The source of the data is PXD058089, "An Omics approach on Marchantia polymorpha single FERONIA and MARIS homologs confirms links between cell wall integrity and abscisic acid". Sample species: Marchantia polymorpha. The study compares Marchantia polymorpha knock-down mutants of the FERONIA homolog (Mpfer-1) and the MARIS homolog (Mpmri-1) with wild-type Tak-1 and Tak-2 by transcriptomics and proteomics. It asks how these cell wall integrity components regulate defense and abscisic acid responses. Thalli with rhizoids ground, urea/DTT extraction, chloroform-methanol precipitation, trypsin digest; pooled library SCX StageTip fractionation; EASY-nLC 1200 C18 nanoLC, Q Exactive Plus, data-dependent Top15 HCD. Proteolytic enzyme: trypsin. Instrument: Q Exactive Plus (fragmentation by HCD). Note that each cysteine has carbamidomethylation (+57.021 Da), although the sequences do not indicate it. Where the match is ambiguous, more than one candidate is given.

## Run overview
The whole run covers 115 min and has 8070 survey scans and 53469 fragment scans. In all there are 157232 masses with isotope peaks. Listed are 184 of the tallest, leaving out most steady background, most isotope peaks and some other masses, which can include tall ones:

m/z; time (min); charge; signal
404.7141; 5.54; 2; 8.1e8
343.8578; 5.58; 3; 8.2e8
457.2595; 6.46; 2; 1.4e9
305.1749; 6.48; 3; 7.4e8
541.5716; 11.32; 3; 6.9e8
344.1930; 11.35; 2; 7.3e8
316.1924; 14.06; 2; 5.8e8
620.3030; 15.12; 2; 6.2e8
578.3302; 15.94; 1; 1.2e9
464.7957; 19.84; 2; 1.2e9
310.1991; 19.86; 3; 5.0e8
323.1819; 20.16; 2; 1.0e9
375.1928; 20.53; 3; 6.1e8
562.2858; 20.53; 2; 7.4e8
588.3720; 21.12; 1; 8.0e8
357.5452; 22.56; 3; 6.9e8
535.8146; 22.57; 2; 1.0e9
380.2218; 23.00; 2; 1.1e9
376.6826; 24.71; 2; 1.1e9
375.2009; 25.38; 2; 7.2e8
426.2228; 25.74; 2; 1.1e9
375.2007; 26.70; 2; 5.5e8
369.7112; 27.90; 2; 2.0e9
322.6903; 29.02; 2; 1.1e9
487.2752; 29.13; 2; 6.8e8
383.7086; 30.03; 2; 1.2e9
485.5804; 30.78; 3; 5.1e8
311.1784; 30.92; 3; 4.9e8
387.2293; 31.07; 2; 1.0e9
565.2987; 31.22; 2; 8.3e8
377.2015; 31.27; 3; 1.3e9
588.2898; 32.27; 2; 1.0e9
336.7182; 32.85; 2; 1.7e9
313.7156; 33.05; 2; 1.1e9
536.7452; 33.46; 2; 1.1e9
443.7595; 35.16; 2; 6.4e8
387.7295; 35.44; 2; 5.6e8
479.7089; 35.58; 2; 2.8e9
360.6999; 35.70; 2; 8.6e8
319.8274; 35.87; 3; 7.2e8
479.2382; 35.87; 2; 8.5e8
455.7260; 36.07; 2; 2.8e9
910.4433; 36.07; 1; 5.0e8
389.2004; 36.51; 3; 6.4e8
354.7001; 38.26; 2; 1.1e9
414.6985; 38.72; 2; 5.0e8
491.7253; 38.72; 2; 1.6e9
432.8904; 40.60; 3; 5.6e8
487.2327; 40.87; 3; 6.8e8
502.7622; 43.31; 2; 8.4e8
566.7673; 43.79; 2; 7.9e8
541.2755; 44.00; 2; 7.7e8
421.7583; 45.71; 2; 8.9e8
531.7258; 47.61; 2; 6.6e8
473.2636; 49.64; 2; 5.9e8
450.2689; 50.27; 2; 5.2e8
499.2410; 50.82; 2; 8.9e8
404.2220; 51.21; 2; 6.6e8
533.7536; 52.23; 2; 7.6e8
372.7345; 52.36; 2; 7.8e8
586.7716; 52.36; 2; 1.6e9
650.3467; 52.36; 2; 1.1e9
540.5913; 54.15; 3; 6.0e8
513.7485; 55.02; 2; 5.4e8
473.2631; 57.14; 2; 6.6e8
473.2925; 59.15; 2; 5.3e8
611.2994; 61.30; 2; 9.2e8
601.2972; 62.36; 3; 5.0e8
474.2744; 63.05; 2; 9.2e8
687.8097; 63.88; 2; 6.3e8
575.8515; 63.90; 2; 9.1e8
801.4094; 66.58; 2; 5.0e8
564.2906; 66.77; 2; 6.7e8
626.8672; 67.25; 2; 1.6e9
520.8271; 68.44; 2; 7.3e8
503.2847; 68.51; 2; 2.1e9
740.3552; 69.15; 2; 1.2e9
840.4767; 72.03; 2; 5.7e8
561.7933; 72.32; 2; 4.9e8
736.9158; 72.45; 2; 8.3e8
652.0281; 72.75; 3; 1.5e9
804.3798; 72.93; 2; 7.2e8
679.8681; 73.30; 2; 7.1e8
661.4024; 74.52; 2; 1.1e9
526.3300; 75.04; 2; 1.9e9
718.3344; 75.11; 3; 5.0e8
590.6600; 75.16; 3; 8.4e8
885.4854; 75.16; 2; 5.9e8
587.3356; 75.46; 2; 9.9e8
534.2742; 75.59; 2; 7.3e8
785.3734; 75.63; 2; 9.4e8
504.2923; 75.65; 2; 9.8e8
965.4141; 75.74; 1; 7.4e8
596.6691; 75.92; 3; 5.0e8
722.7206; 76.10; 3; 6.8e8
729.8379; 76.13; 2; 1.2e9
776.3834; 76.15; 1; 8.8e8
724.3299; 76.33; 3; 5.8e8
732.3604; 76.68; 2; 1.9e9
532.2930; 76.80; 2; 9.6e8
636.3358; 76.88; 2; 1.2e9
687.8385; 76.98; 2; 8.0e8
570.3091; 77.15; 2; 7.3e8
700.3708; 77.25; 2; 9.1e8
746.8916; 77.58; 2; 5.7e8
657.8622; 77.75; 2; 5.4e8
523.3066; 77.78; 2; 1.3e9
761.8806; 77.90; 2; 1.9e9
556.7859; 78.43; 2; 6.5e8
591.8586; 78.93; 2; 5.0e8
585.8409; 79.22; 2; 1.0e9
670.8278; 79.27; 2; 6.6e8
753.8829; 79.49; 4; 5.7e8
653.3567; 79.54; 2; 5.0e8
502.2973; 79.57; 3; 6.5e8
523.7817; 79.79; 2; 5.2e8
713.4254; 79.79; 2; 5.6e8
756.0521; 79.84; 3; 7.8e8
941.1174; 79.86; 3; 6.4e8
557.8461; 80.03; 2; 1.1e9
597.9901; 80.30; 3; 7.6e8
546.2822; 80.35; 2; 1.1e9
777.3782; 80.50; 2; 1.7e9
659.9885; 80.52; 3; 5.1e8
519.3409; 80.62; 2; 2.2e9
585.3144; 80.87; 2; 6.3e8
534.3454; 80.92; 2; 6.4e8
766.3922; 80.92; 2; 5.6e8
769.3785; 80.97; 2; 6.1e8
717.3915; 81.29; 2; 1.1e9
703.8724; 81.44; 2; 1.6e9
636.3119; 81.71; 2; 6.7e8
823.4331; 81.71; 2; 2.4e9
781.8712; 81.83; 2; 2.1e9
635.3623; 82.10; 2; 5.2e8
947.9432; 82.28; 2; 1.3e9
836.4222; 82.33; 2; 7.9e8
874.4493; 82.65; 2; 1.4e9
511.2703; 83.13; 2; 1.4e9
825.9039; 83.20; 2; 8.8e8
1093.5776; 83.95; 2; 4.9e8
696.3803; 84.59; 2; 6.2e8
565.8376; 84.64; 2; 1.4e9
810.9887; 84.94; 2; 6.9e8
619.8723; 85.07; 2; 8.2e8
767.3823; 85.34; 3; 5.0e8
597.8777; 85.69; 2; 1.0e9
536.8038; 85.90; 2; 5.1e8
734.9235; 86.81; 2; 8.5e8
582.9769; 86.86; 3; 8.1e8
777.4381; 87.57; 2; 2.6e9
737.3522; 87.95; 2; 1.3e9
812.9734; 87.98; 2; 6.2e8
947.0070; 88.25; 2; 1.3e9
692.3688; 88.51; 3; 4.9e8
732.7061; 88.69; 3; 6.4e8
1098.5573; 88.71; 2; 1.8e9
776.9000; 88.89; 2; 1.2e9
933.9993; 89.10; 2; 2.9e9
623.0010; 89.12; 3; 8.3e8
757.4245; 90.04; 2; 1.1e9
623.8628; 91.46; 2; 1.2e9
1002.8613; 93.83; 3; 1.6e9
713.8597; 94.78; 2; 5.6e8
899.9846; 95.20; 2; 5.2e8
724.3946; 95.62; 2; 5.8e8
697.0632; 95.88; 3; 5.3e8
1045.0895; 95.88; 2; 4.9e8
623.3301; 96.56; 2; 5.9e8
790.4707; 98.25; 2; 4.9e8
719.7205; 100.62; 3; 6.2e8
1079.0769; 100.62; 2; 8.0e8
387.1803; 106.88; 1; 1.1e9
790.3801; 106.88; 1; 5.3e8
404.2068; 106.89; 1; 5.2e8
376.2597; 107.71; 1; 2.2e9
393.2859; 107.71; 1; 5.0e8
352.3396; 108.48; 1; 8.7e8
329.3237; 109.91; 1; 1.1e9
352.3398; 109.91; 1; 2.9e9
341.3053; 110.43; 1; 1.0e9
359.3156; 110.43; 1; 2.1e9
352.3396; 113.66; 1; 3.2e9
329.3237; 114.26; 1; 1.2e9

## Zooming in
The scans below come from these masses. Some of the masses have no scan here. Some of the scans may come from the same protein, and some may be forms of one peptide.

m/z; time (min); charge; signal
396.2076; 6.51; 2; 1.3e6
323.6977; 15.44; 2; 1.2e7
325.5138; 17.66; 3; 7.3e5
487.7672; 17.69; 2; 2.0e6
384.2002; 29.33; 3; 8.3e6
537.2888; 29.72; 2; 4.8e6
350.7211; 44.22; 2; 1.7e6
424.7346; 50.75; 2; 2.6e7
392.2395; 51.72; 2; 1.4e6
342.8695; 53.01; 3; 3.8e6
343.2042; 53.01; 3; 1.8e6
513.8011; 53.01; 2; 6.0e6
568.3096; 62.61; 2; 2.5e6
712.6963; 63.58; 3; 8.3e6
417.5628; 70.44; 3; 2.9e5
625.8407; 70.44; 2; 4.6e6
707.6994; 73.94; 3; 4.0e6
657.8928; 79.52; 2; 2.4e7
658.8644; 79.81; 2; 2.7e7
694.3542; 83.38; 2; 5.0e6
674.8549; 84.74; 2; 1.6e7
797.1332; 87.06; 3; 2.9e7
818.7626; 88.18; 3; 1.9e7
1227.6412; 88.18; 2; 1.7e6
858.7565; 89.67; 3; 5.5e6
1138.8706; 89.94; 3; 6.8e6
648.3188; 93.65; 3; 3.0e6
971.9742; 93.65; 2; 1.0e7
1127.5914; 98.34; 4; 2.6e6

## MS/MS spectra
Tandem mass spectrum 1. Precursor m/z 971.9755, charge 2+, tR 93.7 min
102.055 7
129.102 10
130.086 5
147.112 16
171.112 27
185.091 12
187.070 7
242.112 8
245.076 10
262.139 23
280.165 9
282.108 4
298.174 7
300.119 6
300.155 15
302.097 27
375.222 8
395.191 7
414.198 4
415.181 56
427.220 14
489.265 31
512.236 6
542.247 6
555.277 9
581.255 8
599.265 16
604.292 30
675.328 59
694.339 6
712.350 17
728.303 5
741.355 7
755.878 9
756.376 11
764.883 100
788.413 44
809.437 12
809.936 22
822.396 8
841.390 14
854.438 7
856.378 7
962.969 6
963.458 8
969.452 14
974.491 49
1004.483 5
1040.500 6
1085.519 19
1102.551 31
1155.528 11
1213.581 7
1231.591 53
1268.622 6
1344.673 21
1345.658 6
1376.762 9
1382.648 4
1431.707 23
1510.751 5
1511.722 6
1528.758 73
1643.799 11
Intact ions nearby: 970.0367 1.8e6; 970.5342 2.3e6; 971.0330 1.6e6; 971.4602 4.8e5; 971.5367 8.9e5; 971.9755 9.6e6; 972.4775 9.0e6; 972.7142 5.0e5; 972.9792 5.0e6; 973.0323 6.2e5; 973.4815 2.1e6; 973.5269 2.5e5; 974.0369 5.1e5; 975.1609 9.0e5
Peptide: IGEDPSLEQWLADNLDK
How sure: firm
Source protein: Xaa-Pro aminopeptidase P (AXG93_406s1470, A0A176VBA4)
Labelled peaks: immonium E = 102.055, y1-18 = 129.102, y1-17 = 130.086, y1 = 147.112, b2 = 171.112, internal-PS = 185.091, internal-GE = 187.070, internal-ED = 245.076, y2 = 262.139, internal-PSL-18 = 280.165, internal-DPS-18 = 282.108, internal-PSL = 298.174, internal-DPS = 300.119, b3 = 300.155, internal-GED = 302.097, y3 = 375.222, internal-LADN = 414.198, b4 = 415.181, internal-PSLE = 427.220, y4 = 489.265, b5 = 512.236, internal-PSLEQ = 555.277, b6-18 = 581.255, b6 = 599.265, y5 = 604.292, y6 = 675.328, b7-18 = 694.339, b7 = 712.350, internal-PSLEQW = 741.355, y13-18^2 = 755.878, y13-17^2 = 756.376, y13^2 = 764.883, y7 = 788.413, y14^2 = 822.396, b8 = 841.390, precursor-18^2 = 962.969, precursor-17^2 = 963.458, b9 = 969.452, y8 = 974.491, y9-17 = 1085.519, y9 = 1102.551, b10 = 1155.528, y10-18 = 1213.581, y10 = 1231.591, b11 = 1268.622, y11 = 1344.673, y12 = 1431.707, y13-18 = 1510.751, y13-17 = 1511.722, y13 = 1528.758, y14 = 1643.799

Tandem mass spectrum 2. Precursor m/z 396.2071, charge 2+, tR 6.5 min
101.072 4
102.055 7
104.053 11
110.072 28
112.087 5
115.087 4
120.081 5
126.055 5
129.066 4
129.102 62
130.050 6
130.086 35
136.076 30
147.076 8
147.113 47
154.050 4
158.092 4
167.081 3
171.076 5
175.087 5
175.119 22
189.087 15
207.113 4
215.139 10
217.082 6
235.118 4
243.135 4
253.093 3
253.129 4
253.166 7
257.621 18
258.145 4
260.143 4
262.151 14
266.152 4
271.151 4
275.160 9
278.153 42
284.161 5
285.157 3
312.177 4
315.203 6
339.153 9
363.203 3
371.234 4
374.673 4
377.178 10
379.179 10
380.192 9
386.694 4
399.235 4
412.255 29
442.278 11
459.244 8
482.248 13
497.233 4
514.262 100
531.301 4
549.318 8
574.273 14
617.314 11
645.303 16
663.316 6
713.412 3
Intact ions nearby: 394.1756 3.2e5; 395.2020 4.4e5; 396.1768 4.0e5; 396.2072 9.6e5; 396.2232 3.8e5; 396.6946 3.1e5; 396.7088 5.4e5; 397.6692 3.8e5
Peptide: NAVASAMK
How sure: fair
Source protein: serine--tRNA ligase (AXG93_4620s1380, A0A176VWY7), if the peptide is right
Labelled peaks: immonium M = 104.053, y1-18 = 129.102, y1-17 = 130.086, y1 = 147.113, a2 = 158.092, internal-VAS = 258.145, y2-18 = 260.143, y2 = 278.153, b3 = 285.157, b6-17 = 497.233, b6 = 514.262, b7 = 645.303

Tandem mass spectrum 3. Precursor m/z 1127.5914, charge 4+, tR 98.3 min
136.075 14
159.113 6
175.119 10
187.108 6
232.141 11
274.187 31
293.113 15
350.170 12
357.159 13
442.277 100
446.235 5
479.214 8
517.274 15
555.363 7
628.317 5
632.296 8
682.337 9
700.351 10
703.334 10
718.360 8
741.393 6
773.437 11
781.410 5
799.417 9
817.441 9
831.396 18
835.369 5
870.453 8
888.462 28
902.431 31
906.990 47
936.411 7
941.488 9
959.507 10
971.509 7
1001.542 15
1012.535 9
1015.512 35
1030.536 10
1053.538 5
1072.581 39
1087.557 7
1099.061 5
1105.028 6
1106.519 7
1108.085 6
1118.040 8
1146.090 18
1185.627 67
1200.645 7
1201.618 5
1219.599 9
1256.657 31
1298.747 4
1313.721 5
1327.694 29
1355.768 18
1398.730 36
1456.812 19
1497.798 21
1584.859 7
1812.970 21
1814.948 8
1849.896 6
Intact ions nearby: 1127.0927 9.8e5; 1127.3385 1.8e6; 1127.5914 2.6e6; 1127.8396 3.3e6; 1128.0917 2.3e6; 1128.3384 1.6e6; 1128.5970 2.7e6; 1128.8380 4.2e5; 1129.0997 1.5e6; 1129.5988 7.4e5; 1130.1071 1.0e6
Peptide: not identified

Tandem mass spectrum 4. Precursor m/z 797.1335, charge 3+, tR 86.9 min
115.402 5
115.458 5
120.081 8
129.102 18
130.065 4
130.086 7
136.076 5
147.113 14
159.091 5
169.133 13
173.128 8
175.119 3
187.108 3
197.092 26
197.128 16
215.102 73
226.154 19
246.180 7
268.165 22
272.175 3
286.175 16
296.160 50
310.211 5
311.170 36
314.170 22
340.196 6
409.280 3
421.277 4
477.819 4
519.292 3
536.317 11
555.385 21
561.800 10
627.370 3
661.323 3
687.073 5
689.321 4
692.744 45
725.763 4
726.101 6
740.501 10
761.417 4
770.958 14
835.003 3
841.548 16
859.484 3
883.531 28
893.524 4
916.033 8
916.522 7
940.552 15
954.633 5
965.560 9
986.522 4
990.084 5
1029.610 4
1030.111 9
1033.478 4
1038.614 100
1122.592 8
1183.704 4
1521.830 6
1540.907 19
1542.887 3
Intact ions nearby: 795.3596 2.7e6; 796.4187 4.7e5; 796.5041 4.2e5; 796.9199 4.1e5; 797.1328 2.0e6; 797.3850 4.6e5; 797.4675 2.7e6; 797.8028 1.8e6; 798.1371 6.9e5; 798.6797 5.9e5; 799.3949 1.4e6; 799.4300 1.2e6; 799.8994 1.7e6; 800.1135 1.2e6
Peptide: [Acetyl]-ATVPVNPKPFLNDLTGKPVIVK
How sure: firm
Source protein: Sm protein F (AXG93_3457s1080, A0A176VZF1)
Labelled peaks: immonium F = 120.081, y1-18 = 129.102, y1-17 = 130.086, y1 = 147.113, internal-VP-28 = 169.133, a2 = 187.108, b2-18 = 197.092, internal-VP = 197.128, b2 = 215.102, internal-PK = 226.154, y2 = 246.180, a3 = 286.175, b3-18 = 296.160, internal-PVI = 310.211, internal-PVN = 311.170, b3 = 314.170, internal-NPK = 340.196, internal-PVIV = 409.280, y8^2 = 421.277, y9^2 = 477.819, internal-PVNPK = 536.317, y5 = 555.385, y19^3 = 692.744, y20^3 = 725.763, y20^3 iso1 = 726.101, y7 = 740.501, y14^2 = 770.958, y15^2 = 835.003, y8 = 841.548, y16^2 = 883.531, y17^2 = 940.552, y9 = 954.633, y18^2 = 990.084, y19-18^2 = 1029.610, y19-18^2 iso1 = 1030.111, y19^2 = 1038.614, y11 = 1183.704, y14 = 1540.907

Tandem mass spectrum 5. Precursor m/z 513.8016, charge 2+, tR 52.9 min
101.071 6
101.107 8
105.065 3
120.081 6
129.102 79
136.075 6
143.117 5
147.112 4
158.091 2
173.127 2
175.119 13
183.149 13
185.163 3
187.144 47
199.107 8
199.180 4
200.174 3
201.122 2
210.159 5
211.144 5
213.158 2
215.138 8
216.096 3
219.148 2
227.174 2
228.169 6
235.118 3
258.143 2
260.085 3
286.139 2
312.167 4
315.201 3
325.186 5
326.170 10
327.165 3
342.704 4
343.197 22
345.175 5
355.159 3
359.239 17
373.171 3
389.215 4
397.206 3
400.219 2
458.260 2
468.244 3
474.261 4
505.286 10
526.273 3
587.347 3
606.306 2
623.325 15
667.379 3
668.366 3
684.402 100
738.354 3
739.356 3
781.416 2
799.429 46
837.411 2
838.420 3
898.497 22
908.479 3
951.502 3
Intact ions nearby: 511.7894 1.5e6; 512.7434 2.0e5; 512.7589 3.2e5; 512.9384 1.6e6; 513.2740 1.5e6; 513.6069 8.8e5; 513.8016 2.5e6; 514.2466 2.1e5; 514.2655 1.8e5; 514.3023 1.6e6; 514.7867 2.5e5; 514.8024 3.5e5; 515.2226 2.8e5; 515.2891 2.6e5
Peptide: KVDPLDAIR
How sure: firm
Source protein: Xaa-Pro aminopeptidase P (AXG93_406s1470, A0A176VBA4)
Labelled peaks: a1 = 101.107, y1-17 = 158.091, y1 = 175.119, a2 = 200.174, b2-18 = 210.159, b2-17 = 211.144, b2 = 228.169, a3 = 315.201, b3-18 = 325.186, b3-17 = 326.170, y6^2 = 342.704, b3 = 343.197, y3 = 359.239, internal-PLDA = 397.206, y7^2 = 400.219, y4 = 474.261, precursor-17^2 = 505.286, y5 = 587.347, y6-17 = 667.379, b6 = 668.366, y6 = 684.402, y7-18 = 781.416, y7 = 799.429, y8 = 898.497

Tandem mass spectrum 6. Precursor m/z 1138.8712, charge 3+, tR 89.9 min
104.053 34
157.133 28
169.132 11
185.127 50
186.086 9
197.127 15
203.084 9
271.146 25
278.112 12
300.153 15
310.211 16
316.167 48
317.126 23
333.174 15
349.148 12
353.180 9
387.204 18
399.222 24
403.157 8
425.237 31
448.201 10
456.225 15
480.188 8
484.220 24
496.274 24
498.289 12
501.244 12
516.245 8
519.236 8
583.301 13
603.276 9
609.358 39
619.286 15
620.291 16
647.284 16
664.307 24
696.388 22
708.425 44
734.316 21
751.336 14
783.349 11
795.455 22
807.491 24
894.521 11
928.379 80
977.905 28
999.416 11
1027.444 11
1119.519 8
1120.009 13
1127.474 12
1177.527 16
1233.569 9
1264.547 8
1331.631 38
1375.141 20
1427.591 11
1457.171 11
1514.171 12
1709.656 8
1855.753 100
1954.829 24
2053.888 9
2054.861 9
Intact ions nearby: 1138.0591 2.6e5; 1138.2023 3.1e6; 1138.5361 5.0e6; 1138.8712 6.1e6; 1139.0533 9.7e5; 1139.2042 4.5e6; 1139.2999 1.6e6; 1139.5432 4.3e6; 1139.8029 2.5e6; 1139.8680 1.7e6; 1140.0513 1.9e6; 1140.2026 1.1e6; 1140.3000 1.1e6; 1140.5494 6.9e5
Peptide: ALMANYSPVIDALVVPSEDYHQSEYTADADK via the M+2 peak
How sure: firm
Source protein: Xaa-Pro aminopeptidase P (AXG93_406s1470, A0A176VBA4)
Labelled peaks: immonium M = 104.053, a2 = 157.133, internal-PV-28 = 169.132, b2 = 185.127, internal-AN = 186.086, internal-PV = 197.127, internal-MA = 203.084, internal-NY = 278.112, internal-IDA = 300.153, internal-PVI = 310.211, b3 = 316.167, internal-MAN = 317.126, y3 = 333.174, internal-ANY = 349.148, b4 = 387.204, internal-VIDA = 399.222, internal-PVID = 425.237, y4 = 448.201, internal-MANY = 480.188, b5-17 = 484.220, internal-PVIDA = 496.274, b5 = 501.244, y5 = 519.236, internal-PVIDAL = 609.358, y6 = 620.291, b6-17 = 647.284, b6 = 664.307, b7-17 = 734.316, b7 = 751.336, y7 = 783.349, y16^2 = 928.379, y17^2 = 977.905, y9 = 999.416, y18^2 = 1027.444, y20^2 = 1119.519, y10 = 1127.474, y22^2 = 1233.569, y11 = 1264.547, y24^2 = 1331.631, y25^2 = 1375.141, y12 = 1427.591, y16 = 1855.753, y17 = 1954.829, y18 = 2053.888

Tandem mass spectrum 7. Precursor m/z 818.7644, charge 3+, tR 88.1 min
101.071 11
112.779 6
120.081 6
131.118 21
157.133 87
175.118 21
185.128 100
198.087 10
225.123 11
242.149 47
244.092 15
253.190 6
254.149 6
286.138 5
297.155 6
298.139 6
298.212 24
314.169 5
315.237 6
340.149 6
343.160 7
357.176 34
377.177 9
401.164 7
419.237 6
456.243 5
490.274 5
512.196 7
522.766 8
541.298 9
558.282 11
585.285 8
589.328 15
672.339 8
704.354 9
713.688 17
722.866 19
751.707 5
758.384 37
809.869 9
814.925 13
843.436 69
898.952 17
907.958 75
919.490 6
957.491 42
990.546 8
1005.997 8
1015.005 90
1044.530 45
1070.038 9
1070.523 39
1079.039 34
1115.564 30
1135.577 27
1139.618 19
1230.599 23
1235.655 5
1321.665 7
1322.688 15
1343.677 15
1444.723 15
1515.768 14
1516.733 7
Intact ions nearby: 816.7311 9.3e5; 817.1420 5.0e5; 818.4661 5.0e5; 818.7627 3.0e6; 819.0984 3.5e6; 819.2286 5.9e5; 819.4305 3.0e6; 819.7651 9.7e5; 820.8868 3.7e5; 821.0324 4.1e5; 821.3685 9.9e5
Peptide: AILQDVEGLATLDAPKDDIVSDR
How sure: firm
Source protein: Xaa-Pro aminopeptidase P (AXG93_406s1470, A0A176VBA4)
Labelled peaks: immonium Q = 101.071, a2 = 157.133, y1 = 175.118, b2 = 185.128, internal-LQ = 242.149, internal-QD = 244.092, internal-VEG = 286.138, b3 = 298.212, internal-QDV = 343.160, internal-LQD = 357.176, y3 = 377.177, internal-DVEG = 401.164, internal-LQDV = 456.243, y9^2 = 522.766, b5 = 541.298, y10^2 = 558.282, y5 = 589.328, y12^2 = 672.339, y6 = 704.354, y13^2 = 722.866, y14^2 = 758.384, y15^2 = 814.925, y16^2 = 843.436, y17-18^2 = 898.952, y17^2 = 907.958, y18^2 = 957.491, y19-18^2 = 1005.997, y19^2 = 1015.005, y9 = 1044.530, y20-18^2 = 1070.038, y20-17^2 = 1070.523, y20^2 = 1079.039, y10 = 1115.564, y21^2 = 1135.577, y11 = 1230.599, b13-17 = 1322.688, y12 = 1343.677, y13 = 1444.723, y14 = 1515.768

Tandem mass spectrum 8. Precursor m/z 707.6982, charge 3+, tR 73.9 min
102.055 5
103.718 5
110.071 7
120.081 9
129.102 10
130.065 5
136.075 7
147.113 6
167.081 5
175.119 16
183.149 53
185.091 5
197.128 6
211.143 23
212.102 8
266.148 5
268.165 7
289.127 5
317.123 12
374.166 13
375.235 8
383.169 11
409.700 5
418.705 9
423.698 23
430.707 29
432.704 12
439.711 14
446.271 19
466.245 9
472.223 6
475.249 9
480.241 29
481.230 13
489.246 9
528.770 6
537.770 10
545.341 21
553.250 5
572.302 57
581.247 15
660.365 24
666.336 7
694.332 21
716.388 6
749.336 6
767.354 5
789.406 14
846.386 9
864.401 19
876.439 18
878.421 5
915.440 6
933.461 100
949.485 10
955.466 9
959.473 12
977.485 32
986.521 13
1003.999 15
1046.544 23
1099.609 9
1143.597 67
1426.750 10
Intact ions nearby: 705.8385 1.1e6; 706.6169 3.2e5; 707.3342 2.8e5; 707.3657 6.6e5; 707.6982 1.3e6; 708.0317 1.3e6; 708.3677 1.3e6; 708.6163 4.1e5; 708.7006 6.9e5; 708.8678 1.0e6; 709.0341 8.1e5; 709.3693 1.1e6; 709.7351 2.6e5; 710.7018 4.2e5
Peptide: IPNMTHPSVPIGSEDVATVR via the M+1 peak
How sure: firm
Source protein: serine--tRNA ligase (AXG93_4620s1380, A0A176VWY7)
Labelled peaks: immonium E = 102.055, immonium H = 110.071, internal-PS-18 = 167.081, y1 = 175.119, a2 = 183.149, internal-PS = 185.091, internal-VP = 197.128, b2 = 211.143, internal-PN = 212.102, internal-PIG = 268.165, y3 = 375.235, b8-18^2 = 430.707, b8^2 = 439.711, y4 = 446.271, b9-18^2 = 480.241, b9^2 = 489.246, b10-18^2 = 528.770, b10^2 = 537.770, y5 = 545.341, y11^2 = 572.302, internal-PNMTH = 581.247, y6 = 660.365, b13^2 = 666.336, b6 = 694.332, y7 = 789.406, y8 = 876.439, b8 = 878.421, y9 = 933.461, a9 = 949.485, y18^2 = 955.466, b9-18 = 959.473, b9 = 977.485, y19^2 = 1003.999, y10 = 1046.544, y11 = 1143.597, y14 = 1426.750

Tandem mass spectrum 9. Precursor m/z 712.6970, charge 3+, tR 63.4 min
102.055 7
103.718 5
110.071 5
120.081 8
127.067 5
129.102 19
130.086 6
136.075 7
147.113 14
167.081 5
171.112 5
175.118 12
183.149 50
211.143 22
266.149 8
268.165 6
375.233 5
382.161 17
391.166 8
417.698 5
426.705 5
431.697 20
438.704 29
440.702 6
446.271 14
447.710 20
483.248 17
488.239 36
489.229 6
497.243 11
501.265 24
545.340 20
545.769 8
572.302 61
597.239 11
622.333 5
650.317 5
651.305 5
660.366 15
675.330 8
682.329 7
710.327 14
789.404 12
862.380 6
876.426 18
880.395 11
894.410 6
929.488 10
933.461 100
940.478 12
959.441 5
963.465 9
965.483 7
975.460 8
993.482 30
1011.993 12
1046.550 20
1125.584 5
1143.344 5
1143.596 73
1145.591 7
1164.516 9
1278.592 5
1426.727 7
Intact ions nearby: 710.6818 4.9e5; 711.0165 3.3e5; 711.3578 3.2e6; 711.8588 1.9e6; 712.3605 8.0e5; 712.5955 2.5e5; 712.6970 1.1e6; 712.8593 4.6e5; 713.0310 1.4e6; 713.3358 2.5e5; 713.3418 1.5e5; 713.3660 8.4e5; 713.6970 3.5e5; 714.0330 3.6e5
Peptide: IPNM[Oxidation]THPSVPIGSEDVATVR
How sure: firm
Source protein: serine--tRNA ligase (AXG93_4620s1380, A0A176VWY7)
Labelled peaks: immonium E = 102.055, immonium H = 110.071, internal-IG = 171.112, y1 = 175.118, a2 = 183.149, b2 = 211.143, internal-PIG = 268.165, y3 = 375.233, b8-18^2 = 438.704, y4 = 446.271, b8^2 = 447.710, b9-18^2 = 488.239, b9^2 = 497.243, y5 = 545.340, b10^2 = 545.769, y11^2 = 572.302, internal-PNM[Oxidation]TH = 597.239, y6 = 660.366, a6 = 682.329, b6 = 710.327, y7 = 789.404, b8 = 894.410, y9 = 933.461, y18^2 = 963.465, a9 = 965.483, b9-18 = 975.460, b9 = 993.482, y19^2 = 1011.993, y10 = 1046.550, y11-18 = 1125.584, y11 = 1143.596

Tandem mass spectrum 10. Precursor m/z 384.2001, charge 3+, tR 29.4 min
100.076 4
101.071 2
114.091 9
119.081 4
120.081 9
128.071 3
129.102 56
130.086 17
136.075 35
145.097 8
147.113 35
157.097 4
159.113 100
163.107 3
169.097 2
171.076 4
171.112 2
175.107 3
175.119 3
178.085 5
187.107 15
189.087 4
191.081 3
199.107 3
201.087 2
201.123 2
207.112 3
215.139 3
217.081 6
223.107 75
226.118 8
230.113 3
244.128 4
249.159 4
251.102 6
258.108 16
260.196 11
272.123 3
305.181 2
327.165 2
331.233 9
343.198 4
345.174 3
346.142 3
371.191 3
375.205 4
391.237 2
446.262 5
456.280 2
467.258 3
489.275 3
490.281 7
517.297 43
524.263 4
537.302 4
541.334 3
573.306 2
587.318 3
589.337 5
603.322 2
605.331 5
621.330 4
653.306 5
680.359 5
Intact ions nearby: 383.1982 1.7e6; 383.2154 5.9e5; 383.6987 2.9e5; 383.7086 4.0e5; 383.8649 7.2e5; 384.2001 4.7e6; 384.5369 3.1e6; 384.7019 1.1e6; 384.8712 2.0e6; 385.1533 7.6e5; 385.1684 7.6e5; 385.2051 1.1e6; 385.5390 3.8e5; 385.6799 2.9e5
Peptide: no confident match

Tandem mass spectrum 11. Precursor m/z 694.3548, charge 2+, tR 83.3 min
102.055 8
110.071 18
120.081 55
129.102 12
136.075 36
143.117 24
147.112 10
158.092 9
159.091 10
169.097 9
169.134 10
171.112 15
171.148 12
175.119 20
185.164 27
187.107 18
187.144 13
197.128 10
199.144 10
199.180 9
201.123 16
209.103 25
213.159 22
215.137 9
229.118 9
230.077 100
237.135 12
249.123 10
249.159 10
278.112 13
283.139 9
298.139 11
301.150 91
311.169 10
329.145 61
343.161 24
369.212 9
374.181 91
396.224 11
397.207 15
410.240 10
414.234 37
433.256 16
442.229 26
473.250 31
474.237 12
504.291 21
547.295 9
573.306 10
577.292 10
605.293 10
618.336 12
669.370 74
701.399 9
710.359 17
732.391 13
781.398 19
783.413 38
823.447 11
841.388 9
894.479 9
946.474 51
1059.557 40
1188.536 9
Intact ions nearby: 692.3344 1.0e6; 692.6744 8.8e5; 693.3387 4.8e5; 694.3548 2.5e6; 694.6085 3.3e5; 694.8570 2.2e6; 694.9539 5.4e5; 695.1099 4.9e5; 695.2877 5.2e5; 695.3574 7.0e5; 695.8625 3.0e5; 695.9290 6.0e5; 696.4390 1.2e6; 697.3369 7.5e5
Peptide: GGDVLYNPVVHAF
How sure: firm
Source protein: Xaa-Pro aminopeptidase P (AXG93_406s1470, A0A176VBA4)
Labelled peaks: immonium H = 110.071, immonium F = 120.081, immonium Y = 136.075, internal-PV-28 = 169.134, internal-VV-28 = 171.148, internal-VL-28 = 185.164, internal-PV = 197.128, internal-VV = 199.144, internal-HA = 209.103, internal-VL = 213.159, b3 = 230.077, internal-VH = 237.135, internal-YN = 278.112, a4 = 301.150, internal-NPV = 311.169, b4 = 329.145, y3 = 374.181, internal-NPVV = 410.240, a5 = 414.234, internal-PVVH = 433.256, b5 = 442.229, y4 = 473.250, internal-YNPV = 474.237, internal-PVVHA = 504.291, b6 = 605.293, y6 = 669.370, y7 = 783.413, y8 = 946.474, y9 = 1059.557

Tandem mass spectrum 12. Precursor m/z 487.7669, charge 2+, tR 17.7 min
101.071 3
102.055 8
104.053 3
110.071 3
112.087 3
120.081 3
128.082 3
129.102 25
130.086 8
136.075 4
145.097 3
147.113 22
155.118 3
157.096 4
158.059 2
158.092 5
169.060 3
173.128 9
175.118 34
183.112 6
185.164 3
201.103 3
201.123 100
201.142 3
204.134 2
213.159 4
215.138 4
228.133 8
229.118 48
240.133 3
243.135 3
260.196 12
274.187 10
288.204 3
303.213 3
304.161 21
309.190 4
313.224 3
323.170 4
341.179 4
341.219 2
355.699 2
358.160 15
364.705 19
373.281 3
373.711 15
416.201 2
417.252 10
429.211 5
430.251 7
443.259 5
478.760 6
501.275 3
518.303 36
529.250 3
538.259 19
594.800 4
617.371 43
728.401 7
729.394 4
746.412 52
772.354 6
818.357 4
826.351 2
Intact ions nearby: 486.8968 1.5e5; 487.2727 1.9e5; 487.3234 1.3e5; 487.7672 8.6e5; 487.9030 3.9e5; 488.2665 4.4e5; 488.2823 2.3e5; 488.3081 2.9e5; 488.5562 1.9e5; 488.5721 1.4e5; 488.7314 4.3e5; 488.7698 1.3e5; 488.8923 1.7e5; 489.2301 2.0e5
Peptide: DLEVTNKR
How sure: firm
Source protein: Serine aminopeptidase S33 domain-containing protein (Mp_6g09710, A0AAF6BQB5)
Labelled peaks: immonium E = 102.055, immonium R-17 = 112.087, y1-17 = 158.092, y1 = 175.118, a2 = 201.123, internal-LE-28 = 215.138, b2 = 229.118, internal-LE = 243.135, y2 = 303.213, y5^2 = 309.190, b3 = 358.160, y6-18^2 = 364.705, y6^2 = 373.711, y3 = 417.252, y7^2 = 430.251, internal-VTNK = 443.259, precursor-18^2 = 478.760, y4-17 = 501.275, y4 = 518.303, y5 = 617.371, y6-18 = 728.401, y6-17 = 729.394, y6 = 746.412

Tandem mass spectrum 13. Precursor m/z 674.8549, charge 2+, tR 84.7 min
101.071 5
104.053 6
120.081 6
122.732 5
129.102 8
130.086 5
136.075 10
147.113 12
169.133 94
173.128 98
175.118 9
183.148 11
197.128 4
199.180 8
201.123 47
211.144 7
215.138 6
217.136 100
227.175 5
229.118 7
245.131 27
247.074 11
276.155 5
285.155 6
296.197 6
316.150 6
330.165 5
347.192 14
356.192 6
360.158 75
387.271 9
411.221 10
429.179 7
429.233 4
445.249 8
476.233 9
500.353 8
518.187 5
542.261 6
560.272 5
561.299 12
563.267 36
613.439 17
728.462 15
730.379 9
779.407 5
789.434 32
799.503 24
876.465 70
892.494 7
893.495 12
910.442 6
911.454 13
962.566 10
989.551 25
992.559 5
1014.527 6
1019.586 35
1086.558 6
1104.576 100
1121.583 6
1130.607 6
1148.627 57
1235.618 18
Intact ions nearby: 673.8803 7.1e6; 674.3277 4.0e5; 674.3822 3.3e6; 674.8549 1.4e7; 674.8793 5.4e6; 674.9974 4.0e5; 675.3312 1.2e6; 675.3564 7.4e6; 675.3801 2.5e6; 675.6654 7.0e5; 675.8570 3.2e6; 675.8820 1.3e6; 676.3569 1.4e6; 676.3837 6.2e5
Peptide: LMDLSLLSEAEK
How sure: firm
Source protein: Xaa-Pro aminopeptidase P (AXG93_406s1470, A0A176VBA4)
Labelled peaks: immonium M = 104.053, y1-18 = 129.102, y1-17 = 130.086, y1 = 147.113, internal-LS-28 = 173.128, internal-LL-28 = 199.180, internal-LS = 201.123, a2 = 217.136, internal-LL = 227.175, internal-DL = 229.118, b2 = 245.131, internal-MD = 247.074, y2 = 276.155, internal-DLS = 316.150, y3-17 = 330.165, y3 = 347.192, b3 = 360.158, internal-DLSL = 429.233, y4 = 476.233, b5-18 = 542.261, b5 = 560.272, y5 = 563.267, y7 = 789.434, y8 = 876.465, y9 = 989.551, y10-18 = 1086.558, y10 = 1104.576, y11 = 1235.618

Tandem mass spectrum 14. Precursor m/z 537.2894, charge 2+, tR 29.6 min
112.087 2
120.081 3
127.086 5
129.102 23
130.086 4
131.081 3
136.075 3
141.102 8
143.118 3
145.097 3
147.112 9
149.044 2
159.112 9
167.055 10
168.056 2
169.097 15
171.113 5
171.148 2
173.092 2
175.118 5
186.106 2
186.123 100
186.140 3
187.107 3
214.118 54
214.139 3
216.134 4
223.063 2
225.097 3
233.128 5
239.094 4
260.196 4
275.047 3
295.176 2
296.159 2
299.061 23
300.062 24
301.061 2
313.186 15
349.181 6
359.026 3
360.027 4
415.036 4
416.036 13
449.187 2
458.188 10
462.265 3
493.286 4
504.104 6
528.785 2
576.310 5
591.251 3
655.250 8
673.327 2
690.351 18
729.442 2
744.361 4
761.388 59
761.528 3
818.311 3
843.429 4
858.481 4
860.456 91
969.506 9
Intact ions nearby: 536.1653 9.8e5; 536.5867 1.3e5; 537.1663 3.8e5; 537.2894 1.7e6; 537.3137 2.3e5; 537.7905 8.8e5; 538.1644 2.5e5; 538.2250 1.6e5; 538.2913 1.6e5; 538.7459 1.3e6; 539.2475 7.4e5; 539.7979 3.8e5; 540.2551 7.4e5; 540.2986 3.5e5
Peptide: NVVANNLSSR
How sure: firm
Source protein: Uncharacterized protein (Mp_6g12820, A0AAF6BRE8)
Labelled peaks: immonium R-17 = 112.087, internal-VA-28 = 143.118, internal-VA = 171.113, y1 = 175.118, a2 = 186.123, b2 = 214.118, b3-18 = 295.176, b3-17 = 296.159, b3 = 313.186, y3 = 349.181, y4 = 462.265, y5 = 576.310, y6-17 = 673.327, y6 = 690.351, y7-17 = 744.361, y7 = 761.388, y8-17 = 843.429, y8 = 860.456

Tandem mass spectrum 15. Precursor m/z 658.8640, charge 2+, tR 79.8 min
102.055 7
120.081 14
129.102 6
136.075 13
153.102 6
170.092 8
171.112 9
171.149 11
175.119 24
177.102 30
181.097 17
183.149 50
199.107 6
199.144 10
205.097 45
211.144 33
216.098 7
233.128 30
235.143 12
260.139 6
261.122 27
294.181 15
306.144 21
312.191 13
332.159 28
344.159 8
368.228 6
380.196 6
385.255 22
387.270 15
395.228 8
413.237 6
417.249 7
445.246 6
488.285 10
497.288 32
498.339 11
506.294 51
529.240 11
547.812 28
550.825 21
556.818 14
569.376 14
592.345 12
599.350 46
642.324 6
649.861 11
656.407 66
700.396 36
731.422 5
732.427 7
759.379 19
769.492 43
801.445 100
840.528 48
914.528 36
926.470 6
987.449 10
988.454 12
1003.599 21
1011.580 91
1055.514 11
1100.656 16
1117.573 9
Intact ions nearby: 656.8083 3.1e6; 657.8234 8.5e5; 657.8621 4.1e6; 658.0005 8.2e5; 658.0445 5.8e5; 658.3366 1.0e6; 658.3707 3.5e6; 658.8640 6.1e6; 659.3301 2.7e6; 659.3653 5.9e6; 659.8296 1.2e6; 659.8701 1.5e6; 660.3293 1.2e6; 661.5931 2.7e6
Peptide: GFTPLTTPDLVR
How sure: firm
Source protein: serine--tRNA ligase (AXG93_4620s1380, A0A176VWY7)
Labelled peaks: immonium F = 120.081, internal-TP-28 = 171.112, y1 = 175.119, a2 = 177.102, internal-TP-18 = 181.097, internal-PL-28 = 183.149, internal-TP = 199.107, b2 = 205.097, internal-PL = 211.144, internal-TPL-18 = 294.181, b3 = 306.144, internal-TPL = 312.191, y3 = 387.270, internal-TPLT = 413.237, y9-18^2 = 497.288, y9^2 = 506.294, y10-18^2 = 547.812, y10^2 = 556.818, y5 = 599.350, precursor-18^2 = 649.861, y6 = 700.396, y7 = 801.445, y8 = 914.528, y9 = 1011.580

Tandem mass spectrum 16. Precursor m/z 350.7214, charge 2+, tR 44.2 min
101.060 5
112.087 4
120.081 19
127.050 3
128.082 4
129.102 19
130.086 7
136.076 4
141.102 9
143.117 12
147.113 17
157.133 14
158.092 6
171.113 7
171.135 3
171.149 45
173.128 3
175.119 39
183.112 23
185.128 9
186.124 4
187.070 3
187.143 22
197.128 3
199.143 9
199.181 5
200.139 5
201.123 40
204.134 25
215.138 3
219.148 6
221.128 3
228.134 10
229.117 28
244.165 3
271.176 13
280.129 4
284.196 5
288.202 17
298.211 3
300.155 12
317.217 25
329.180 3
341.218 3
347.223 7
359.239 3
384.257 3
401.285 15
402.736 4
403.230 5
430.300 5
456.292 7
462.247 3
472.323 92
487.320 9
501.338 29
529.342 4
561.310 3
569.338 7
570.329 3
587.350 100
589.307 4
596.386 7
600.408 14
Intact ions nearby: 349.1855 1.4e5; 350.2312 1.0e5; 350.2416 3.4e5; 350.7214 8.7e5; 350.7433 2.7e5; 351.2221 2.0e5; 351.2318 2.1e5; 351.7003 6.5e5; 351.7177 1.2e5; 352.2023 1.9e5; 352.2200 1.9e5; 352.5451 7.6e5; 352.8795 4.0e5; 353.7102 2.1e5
Peptide: no peptide assigned

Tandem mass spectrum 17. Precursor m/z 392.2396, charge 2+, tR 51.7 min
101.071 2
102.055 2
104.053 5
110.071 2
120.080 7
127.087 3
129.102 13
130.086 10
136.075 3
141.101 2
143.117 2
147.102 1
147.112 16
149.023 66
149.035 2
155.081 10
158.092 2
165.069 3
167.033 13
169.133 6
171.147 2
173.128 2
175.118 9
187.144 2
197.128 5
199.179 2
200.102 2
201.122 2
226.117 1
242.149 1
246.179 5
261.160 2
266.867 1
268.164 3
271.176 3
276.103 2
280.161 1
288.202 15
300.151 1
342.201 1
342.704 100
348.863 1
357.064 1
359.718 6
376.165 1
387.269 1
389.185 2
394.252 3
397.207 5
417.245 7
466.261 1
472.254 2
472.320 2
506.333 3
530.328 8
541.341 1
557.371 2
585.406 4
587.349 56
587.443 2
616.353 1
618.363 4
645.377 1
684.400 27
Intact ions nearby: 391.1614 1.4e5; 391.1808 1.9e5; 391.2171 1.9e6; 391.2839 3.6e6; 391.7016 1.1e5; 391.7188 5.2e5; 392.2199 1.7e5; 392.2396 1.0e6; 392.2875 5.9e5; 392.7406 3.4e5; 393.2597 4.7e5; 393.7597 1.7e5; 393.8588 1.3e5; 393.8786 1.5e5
Peptide: VPGLEIR
How sure: firm
Source protein: Fe2OG dioxygenase domain-containing protein (AXG93_4448s1280, A0A176VDT0)
Labelled peaks: immonium E = 102.055, internal-PG-28 = 127.087, internal-PG = 155.081, y1-17 = 158.092, a2 = 169.133, y1 = 175.118, b2 = 197.128, internal-PGL = 268.164, y2-17 = 271.176, y2 = 288.202, y6^2 = 342.704, internal-PGLE = 397.207, y3 = 417.245, y4 = 530.328, y5 = 587.349, y6 = 684.400

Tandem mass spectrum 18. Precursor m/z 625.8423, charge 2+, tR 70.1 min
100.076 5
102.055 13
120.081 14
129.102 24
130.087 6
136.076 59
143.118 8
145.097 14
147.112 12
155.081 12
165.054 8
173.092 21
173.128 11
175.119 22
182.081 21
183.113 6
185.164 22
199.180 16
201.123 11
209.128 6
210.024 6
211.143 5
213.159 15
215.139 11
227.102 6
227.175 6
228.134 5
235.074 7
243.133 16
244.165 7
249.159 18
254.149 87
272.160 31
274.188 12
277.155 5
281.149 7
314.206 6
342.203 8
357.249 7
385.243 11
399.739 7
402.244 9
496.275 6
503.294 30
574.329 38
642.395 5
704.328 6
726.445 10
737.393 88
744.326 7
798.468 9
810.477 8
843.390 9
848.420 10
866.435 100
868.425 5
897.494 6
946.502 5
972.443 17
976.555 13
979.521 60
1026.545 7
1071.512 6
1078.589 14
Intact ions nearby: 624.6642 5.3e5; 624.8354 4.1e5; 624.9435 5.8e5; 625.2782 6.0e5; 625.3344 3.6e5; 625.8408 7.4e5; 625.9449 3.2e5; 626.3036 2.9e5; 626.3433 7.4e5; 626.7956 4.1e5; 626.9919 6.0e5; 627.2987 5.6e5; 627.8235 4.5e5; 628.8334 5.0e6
Peptide: ATVLEYATQVR
How sure: firm
Source protein: Fe2OG dioxygenase domain-containing protein (AXG93_4448s1280, A0A176VDT0)
Labelled peaks: immonium E = 102.055, immonium Y = 136.076, a2 = 145.097, b2-18 = 155.081, b2 = 173.092, internal-TV-28 = 173.128, y1 = 175.119, internal-TV-18 = 183.113, internal-VL-28 = 185.164, internal-TV = 201.123, internal-VL = 213.159, internal-LE-28 = 215.139, internal-QV = 228.134, internal-LE = 243.133, a3 = 244.165, b3-18 = 254.149, b3 = 272.160, y2 = 274.188, internal-TVL = 314.206, internal-VLE = 342.203, a4 = 357.249, b4 = 385.243, y3 = 402.244, b5-18 = 496.275, y4 = 503.294, y5 = 574.329, y6 = 737.393, y7-18 = 848.420, y7 = 866.435, y8 = 979.521, y9 = 1078.589

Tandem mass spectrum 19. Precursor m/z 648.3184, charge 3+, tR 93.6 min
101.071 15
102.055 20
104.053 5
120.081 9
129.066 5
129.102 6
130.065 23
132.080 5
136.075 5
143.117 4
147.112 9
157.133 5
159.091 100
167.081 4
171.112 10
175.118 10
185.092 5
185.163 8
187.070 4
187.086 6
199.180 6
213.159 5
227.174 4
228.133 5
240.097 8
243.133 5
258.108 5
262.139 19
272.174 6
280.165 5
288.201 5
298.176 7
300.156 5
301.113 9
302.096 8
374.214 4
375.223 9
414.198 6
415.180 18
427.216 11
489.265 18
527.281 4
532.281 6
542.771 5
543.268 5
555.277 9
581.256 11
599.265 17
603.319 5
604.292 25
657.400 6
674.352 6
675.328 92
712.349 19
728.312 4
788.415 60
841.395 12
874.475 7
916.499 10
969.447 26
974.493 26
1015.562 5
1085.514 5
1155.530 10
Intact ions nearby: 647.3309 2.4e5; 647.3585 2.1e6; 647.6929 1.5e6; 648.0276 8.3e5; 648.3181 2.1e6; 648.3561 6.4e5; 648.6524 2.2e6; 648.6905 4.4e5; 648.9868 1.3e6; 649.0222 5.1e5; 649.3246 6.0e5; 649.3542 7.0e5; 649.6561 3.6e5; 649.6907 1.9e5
The same neutral mass as scan 1, in a different charge state and at about the same time. Recurring here: that scan's y1, y2, y3, y4, y5, y6, y7 and y8.
Peptide: IGEDPSLEQWLADNLDK
How sure: firm
Source protein: Xaa-Pro aminopeptidase P (AXG93_406s1470, A0A176VBA4)
Labelled peaks: immonium Q = 101.071, immonium E = 102.055, y1-18 = 129.102, a2 = 143.117, y1 = 147.112, immonium W = 159.091, internal-PS-18 = 167.081, b2 = 171.112, internal-PS = 185.092, internal-GE = 187.070, internal-NL = 228.133, internal-EQ-18 = 240.097, internal-LE = 243.133, internal-EQ = 258.108, y2 = 262.139, internal-PSL-18 = 280.165, internal-PSL = 298.176, b3 = 300.156, internal-ADN = 301.113, internal-GED = 302.096, y3 = 375.223, internal-LADN = 414.198, b4 = 415.180, internal-PSLE = 427.216, y4 = 489.265, y9-18^2 = 542.771, y9-17^2 = 543.268, internal-PSLEQ = 555.277, b6-18 = 581.256, b6 = 599.265, y5 = 604.292, y6 = 675.328, b7 = 712.349, y7 = 788.415, b8 = 841.395, b9 = 969.447, y8 = 974.493, y9-17 = 1085.514, b10 = 1155.530

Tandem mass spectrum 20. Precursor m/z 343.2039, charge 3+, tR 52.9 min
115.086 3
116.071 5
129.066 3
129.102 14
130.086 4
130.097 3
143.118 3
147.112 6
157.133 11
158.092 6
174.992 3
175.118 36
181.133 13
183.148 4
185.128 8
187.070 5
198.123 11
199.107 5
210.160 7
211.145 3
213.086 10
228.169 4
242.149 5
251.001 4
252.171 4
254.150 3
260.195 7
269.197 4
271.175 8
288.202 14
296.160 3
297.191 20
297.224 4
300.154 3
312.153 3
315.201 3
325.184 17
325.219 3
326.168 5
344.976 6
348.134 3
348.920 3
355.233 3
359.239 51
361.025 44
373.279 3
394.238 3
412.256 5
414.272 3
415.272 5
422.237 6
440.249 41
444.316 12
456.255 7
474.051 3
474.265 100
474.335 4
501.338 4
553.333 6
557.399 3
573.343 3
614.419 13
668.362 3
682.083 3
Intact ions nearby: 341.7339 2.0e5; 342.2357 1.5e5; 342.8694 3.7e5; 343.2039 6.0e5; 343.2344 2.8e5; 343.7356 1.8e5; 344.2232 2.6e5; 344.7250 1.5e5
Peptide: KVDPLDAIR via the M+1 peak
How sure: firm
Source protein: Xaa-Pro aminopeptidase P (AXG93_406s1470, A0A176VBA4)
Labelled peaks: internal-AI-28 = 157.133, y1-17 = 158.092, y1 = 175.118, internal-AI = 185.128, internal-DA = 187.070, b2-18 = 210.160, b2-17 = 211.145, internal-DP = 213.086, b2 = 228.169, y2-17 = 271.175, y2 = 288.202, internal-LDA = 300.154, internal-VDP = 312.153, a3 = 315.201, b3-18 = 325.184, b3-17 = 326.168, y3 = 359.239, a4 = 412.256, b4-18 = 422.237, b4 = 440.249, y4-18 = 456.255, y4 = 474.265, b5 = 553.333, b6 = 668.362

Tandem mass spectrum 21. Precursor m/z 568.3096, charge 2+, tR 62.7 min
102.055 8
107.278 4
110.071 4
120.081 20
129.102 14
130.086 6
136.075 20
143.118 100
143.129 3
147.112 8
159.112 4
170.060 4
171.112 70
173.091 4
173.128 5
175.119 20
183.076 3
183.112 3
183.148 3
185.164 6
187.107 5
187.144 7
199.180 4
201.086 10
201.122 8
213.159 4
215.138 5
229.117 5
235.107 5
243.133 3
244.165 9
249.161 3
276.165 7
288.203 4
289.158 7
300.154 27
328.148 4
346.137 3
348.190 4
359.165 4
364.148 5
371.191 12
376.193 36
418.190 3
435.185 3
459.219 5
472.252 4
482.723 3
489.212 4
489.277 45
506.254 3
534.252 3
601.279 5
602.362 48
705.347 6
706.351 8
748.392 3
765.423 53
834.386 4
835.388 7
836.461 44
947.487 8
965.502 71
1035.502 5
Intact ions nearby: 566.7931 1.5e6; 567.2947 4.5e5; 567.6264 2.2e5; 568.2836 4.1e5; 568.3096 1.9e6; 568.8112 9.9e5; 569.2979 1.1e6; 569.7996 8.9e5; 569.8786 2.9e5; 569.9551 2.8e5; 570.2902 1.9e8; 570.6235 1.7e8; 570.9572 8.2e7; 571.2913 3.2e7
Peptide: AVEAYLLSNR
How sure: firm
Source protein: Bet v I/Major latex protein domain-containing protein (AXG93_2210s1130, A0A176VWP2)
Labelled peaks: immonium E = 102.055, immonium Y = 136.075, a2 = 143.118, b2 = 171.112, internal-EA-28 = 173.091, internal-LS-28 = 173.128, y1 = 175.119, internal-EA-18 = 183.076, internal-LS-18 = 183.112, internal-EA = 201.086, internal-LS = 201.122, internal-VE = 229.117, internal-AY = 235.107, y2 = 289.158, b3 = 300.154, internal-EAY-18 = 346.137, internal-AYL = 348.190, y3-17 = 359.165, internal-EAY = 364.148, b4 = 371.191, y3 = 376.193, y4-17 = 472.252, y4 = 489.277, b5 = 534.252, y5 = 602.362, y6-17 = 748.392, y6 = 765.423, y7 = 836.461, y8-18 = 947.487, y8 = 965.502

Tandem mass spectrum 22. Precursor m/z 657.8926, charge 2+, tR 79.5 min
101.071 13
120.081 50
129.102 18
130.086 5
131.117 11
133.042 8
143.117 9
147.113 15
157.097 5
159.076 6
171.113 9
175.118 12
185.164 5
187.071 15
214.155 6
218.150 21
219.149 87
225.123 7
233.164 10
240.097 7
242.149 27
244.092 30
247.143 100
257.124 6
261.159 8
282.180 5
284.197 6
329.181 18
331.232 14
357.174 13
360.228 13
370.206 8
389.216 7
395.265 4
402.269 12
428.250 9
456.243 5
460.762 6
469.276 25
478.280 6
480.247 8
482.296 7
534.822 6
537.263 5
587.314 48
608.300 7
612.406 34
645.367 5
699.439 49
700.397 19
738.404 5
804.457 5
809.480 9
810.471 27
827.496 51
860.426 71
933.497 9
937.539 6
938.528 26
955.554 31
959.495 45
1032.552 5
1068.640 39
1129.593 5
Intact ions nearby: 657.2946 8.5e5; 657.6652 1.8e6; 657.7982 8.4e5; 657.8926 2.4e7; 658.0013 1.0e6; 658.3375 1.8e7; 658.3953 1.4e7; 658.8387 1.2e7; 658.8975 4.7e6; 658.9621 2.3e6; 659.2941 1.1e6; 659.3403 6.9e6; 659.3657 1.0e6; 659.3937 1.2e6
Peptide: VFLQQSPLALAK
How sure: firm
Source protein: Xaa-Pro aminopeptidase P (AXG93_406s1470, A0A176VBA4)
Labelled peaks: immonium Q = 101.071, immonium F = 120.081, y1-18 = 129.102, y1-17 = 130.086, y1 = 147.113, internal-LQ-28 = 214.155, y2 = 218.150, a2 = 219.149, internal-FL-28 = 233.164, internal-LQ = 242.149, b2 = 247.143, internal-QQ = 257.124, internal-FL = 261.159, internal-PLA = 282.180, y3 = 331.232, b3 = 360.228, internal-LQQ = 370.206, internal-FLQ = 389.216, internal-PLAL = 395.265, y4 = 402.269, y9-18^2 = 469.276, y9^2 = 478.280, y10^2 = 534.822, y6 = 612.406, y7 = 699.439, y8-18 = 809.480, y8-17 = 810.471, y8 = 827.496, y9-18 = 937.539, y9-17 = 938.528, y9 = 955.554, y10 = 1068.640
Likely also present: GEGLVCLPSLDR, 2+, precursor 658.34. Ions: y1 = 175.118, b2 = 187.071, b3 = 244.092, b4 = 357.174, b5 = 456.243, y5 = 587.314, y6 = 700.397, y7 = 860.426, y8 = 959.495, y10 = 1129.593

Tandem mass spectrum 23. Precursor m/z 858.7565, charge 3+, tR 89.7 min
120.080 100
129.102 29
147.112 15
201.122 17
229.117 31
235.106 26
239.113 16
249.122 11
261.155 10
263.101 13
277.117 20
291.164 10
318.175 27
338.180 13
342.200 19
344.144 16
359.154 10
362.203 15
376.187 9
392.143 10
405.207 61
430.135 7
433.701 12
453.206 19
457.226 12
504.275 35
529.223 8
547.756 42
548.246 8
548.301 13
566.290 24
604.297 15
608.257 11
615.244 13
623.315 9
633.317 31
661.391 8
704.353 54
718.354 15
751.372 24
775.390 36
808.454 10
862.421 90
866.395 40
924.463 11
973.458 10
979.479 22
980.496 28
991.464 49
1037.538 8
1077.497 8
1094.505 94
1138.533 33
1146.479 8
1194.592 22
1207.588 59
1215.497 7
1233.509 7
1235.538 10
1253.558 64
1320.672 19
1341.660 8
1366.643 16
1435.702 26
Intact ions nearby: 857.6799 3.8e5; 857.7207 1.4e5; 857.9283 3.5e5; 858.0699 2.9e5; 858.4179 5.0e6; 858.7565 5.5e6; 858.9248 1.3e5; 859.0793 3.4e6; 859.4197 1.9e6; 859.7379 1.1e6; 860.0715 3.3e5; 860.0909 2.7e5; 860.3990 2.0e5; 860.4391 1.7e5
Peptide: THVDLGQDLDLLDFESAAEVSGNK via the M+1 peak
How sure: good
Source protein: serine--tRNA ligase (AXG93_4620s1380, A0A176VWY7)
Labelled peaks: immonium F = 120.080, y1-18 = 129.102, y1 = 147.112, internal-DL-28 = 201.122, internal-DL = 229.117, internal-DF-28 = 235.106, b2 = 239.113, internal-FE-28 = 249.122, y2 = 261.155, internal-DF = 263.101, internal-FE = 277.117, y3 = 318.175, b3 = 338.180, internal-LDL = 342.200, internal-DLD = 344.144, internal-ESAA = 359.154, b7^2 = 376.187, internal-DFE = 392.143, y4 = 405.207, b8^2 = 433.701, b4 = 453.206, internal-DLDL = 457.226, y5 = 504.275, b10^2 = 547.756, b5 = 566.290, b11^2 = 604.297, b6 = 623.315, y6 = 633.317, y7 = 704.353, b13^2 = 718.354, b7 = 751.372, y8 = 775.390, y9 = 862.421, b8 = 866.395, y10-18 = 973.458, b9 = 979.479, y10 = 991.464, b10 = 1094.505, y11 = 1138.533, b11 = 1207.588, y12-18 = 1235.538, y12 = 1253.558, b12 = 1320.672, y13 = 1366.643, b13 = 1435.702

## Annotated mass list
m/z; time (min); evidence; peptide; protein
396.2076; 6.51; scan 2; NAVASAMK (uncertain); serine--tRNA ligase (A0A176VWY7), if the peptide is right
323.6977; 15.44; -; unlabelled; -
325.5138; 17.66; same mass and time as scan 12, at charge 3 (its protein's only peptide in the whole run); DLEVTNKR; Serine aminopeptidase S33 domain-containing protein (A0AAF6BQB5) (rests on one peptide)
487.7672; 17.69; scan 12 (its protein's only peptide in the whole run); DLEVTNKR; Serine aminopeptidase S33 domain-containing protein (A0AAF6BQB5) (rests on one peptide)
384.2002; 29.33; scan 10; unlabelled; -
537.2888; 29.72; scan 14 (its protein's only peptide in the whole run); NVVANNLSSR; Uncharacterized protein (A0AAF6BRE8) (rests on one peptide)
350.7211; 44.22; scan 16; unlabelled; -
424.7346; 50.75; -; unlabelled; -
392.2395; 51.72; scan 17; VPGLEIR; Fe2OG dioxygenase domain-containing protein (A0A176VDT0)
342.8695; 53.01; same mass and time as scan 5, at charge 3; KVDPLDAIR; Xaa-Pro aminopeptidase P (A0A176VBA4)
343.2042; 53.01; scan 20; KVDPLDAIR via the M+1 peak; Xaa-Pro aminopeptidase P (A0A176VBA4)
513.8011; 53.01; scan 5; KVDPLDAIR; Xaa-Pro aminopeptidase P (A0A176VBA4)
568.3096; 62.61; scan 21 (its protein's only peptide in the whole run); AVEAYLLSNR; Bet v I/Major latex protein domain-containing protein (A0A176VWP2) (rests on one peptide)
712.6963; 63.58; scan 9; IPNM[Oxidation]THPSVPIGSEDVATVR; serine--tRNA ligase (A0A176VWY7)
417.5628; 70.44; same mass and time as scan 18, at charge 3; ATVLEYATQVR; Fe2OG dioxygenase domain-containing protein (A0A176VDT0)
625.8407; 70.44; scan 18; ATVLEYATQVR; Fe2OG dioxygenase domain-containing protein (A0A176VDT0)
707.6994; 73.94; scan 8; IPNMTHPSVPIGSEDVATVR via the M+1 peak; serine--tRNA ligase (A0A176VWY7)
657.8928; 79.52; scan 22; VFLQQSPLALAK; Xaa-Pro aminopeptidase P (A0A176VBA4)
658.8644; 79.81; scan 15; GFTPLTTPDLVR; serine--tRNA ligase (A0A176VWY7)
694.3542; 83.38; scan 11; GGDVLYNPVVHAF; Xaa-Pro aminopeptidase P (A0A176VBA4)
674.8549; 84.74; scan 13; LMDLSLLSEAEK; Xaa-Pro aminopeptidase P (A0A176VBA4)
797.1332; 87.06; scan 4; [Acetyl]-ATVPVNPKPFLNDLTGKPVIVK; Sm protein F (A0A176VZF1)
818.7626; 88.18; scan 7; AILQDVEGLATLDAPKDDIVSDR; Xaa-Pro aminopeptidase P (A0A176VBA4)
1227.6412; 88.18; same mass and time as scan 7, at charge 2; AILQDVEGLATLDAPKDDIVSDR; Xaa-Pro aminopeptidase P (A0A176VBA4)
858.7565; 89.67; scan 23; THVDLGQDLDLLDFESAAEVSGNK via the M+1 peak; serine--tRNA ligase (A0A176VWY7)
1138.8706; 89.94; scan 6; ALMANYSPVIDALVVPSEDYHQSEYTADADK via the M+2 peak; Xaa-Pro aminopeptidase P (A0A176VBA4)
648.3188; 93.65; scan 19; IGEDPSLEQWLADNLDK; Xaa-Pro aminopeptidase P (A0A176VBA4)
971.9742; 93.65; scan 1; IGEDPSLEQWLADNLDK; Xaa-Pro aminopeptidase P (A0A176VBA4)
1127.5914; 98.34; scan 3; unlabelled; -

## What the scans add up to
- Scans 1, 5, 6, 7, 11, 13, 19, 20 and 22: 7 peptides of Xaa-Pro aminopeptidase P (AXG93_406s1470, A0A176VBA4). These scans cover residues 5-44, 91-107, 207-219, 258-280, 338-349 and 597-608 of its 671 residues.
- Scans 8, 9, 15 and 23: 3 peptides of serine--tRNA ligase (AXG93_4620s1380, A0A176VWY7). These scans cover residues 233-252, 267-290 and 317-328 of its 567 residues. Scan 2 may belong here too.
- Scans 17 and 18: 2 peptides of Fe2OG dioxygenase domain-containing protein (AXG93_4448s1280, A0A176VDT0). These scans cover residues 129-139 and 205-211 of its 321 residues.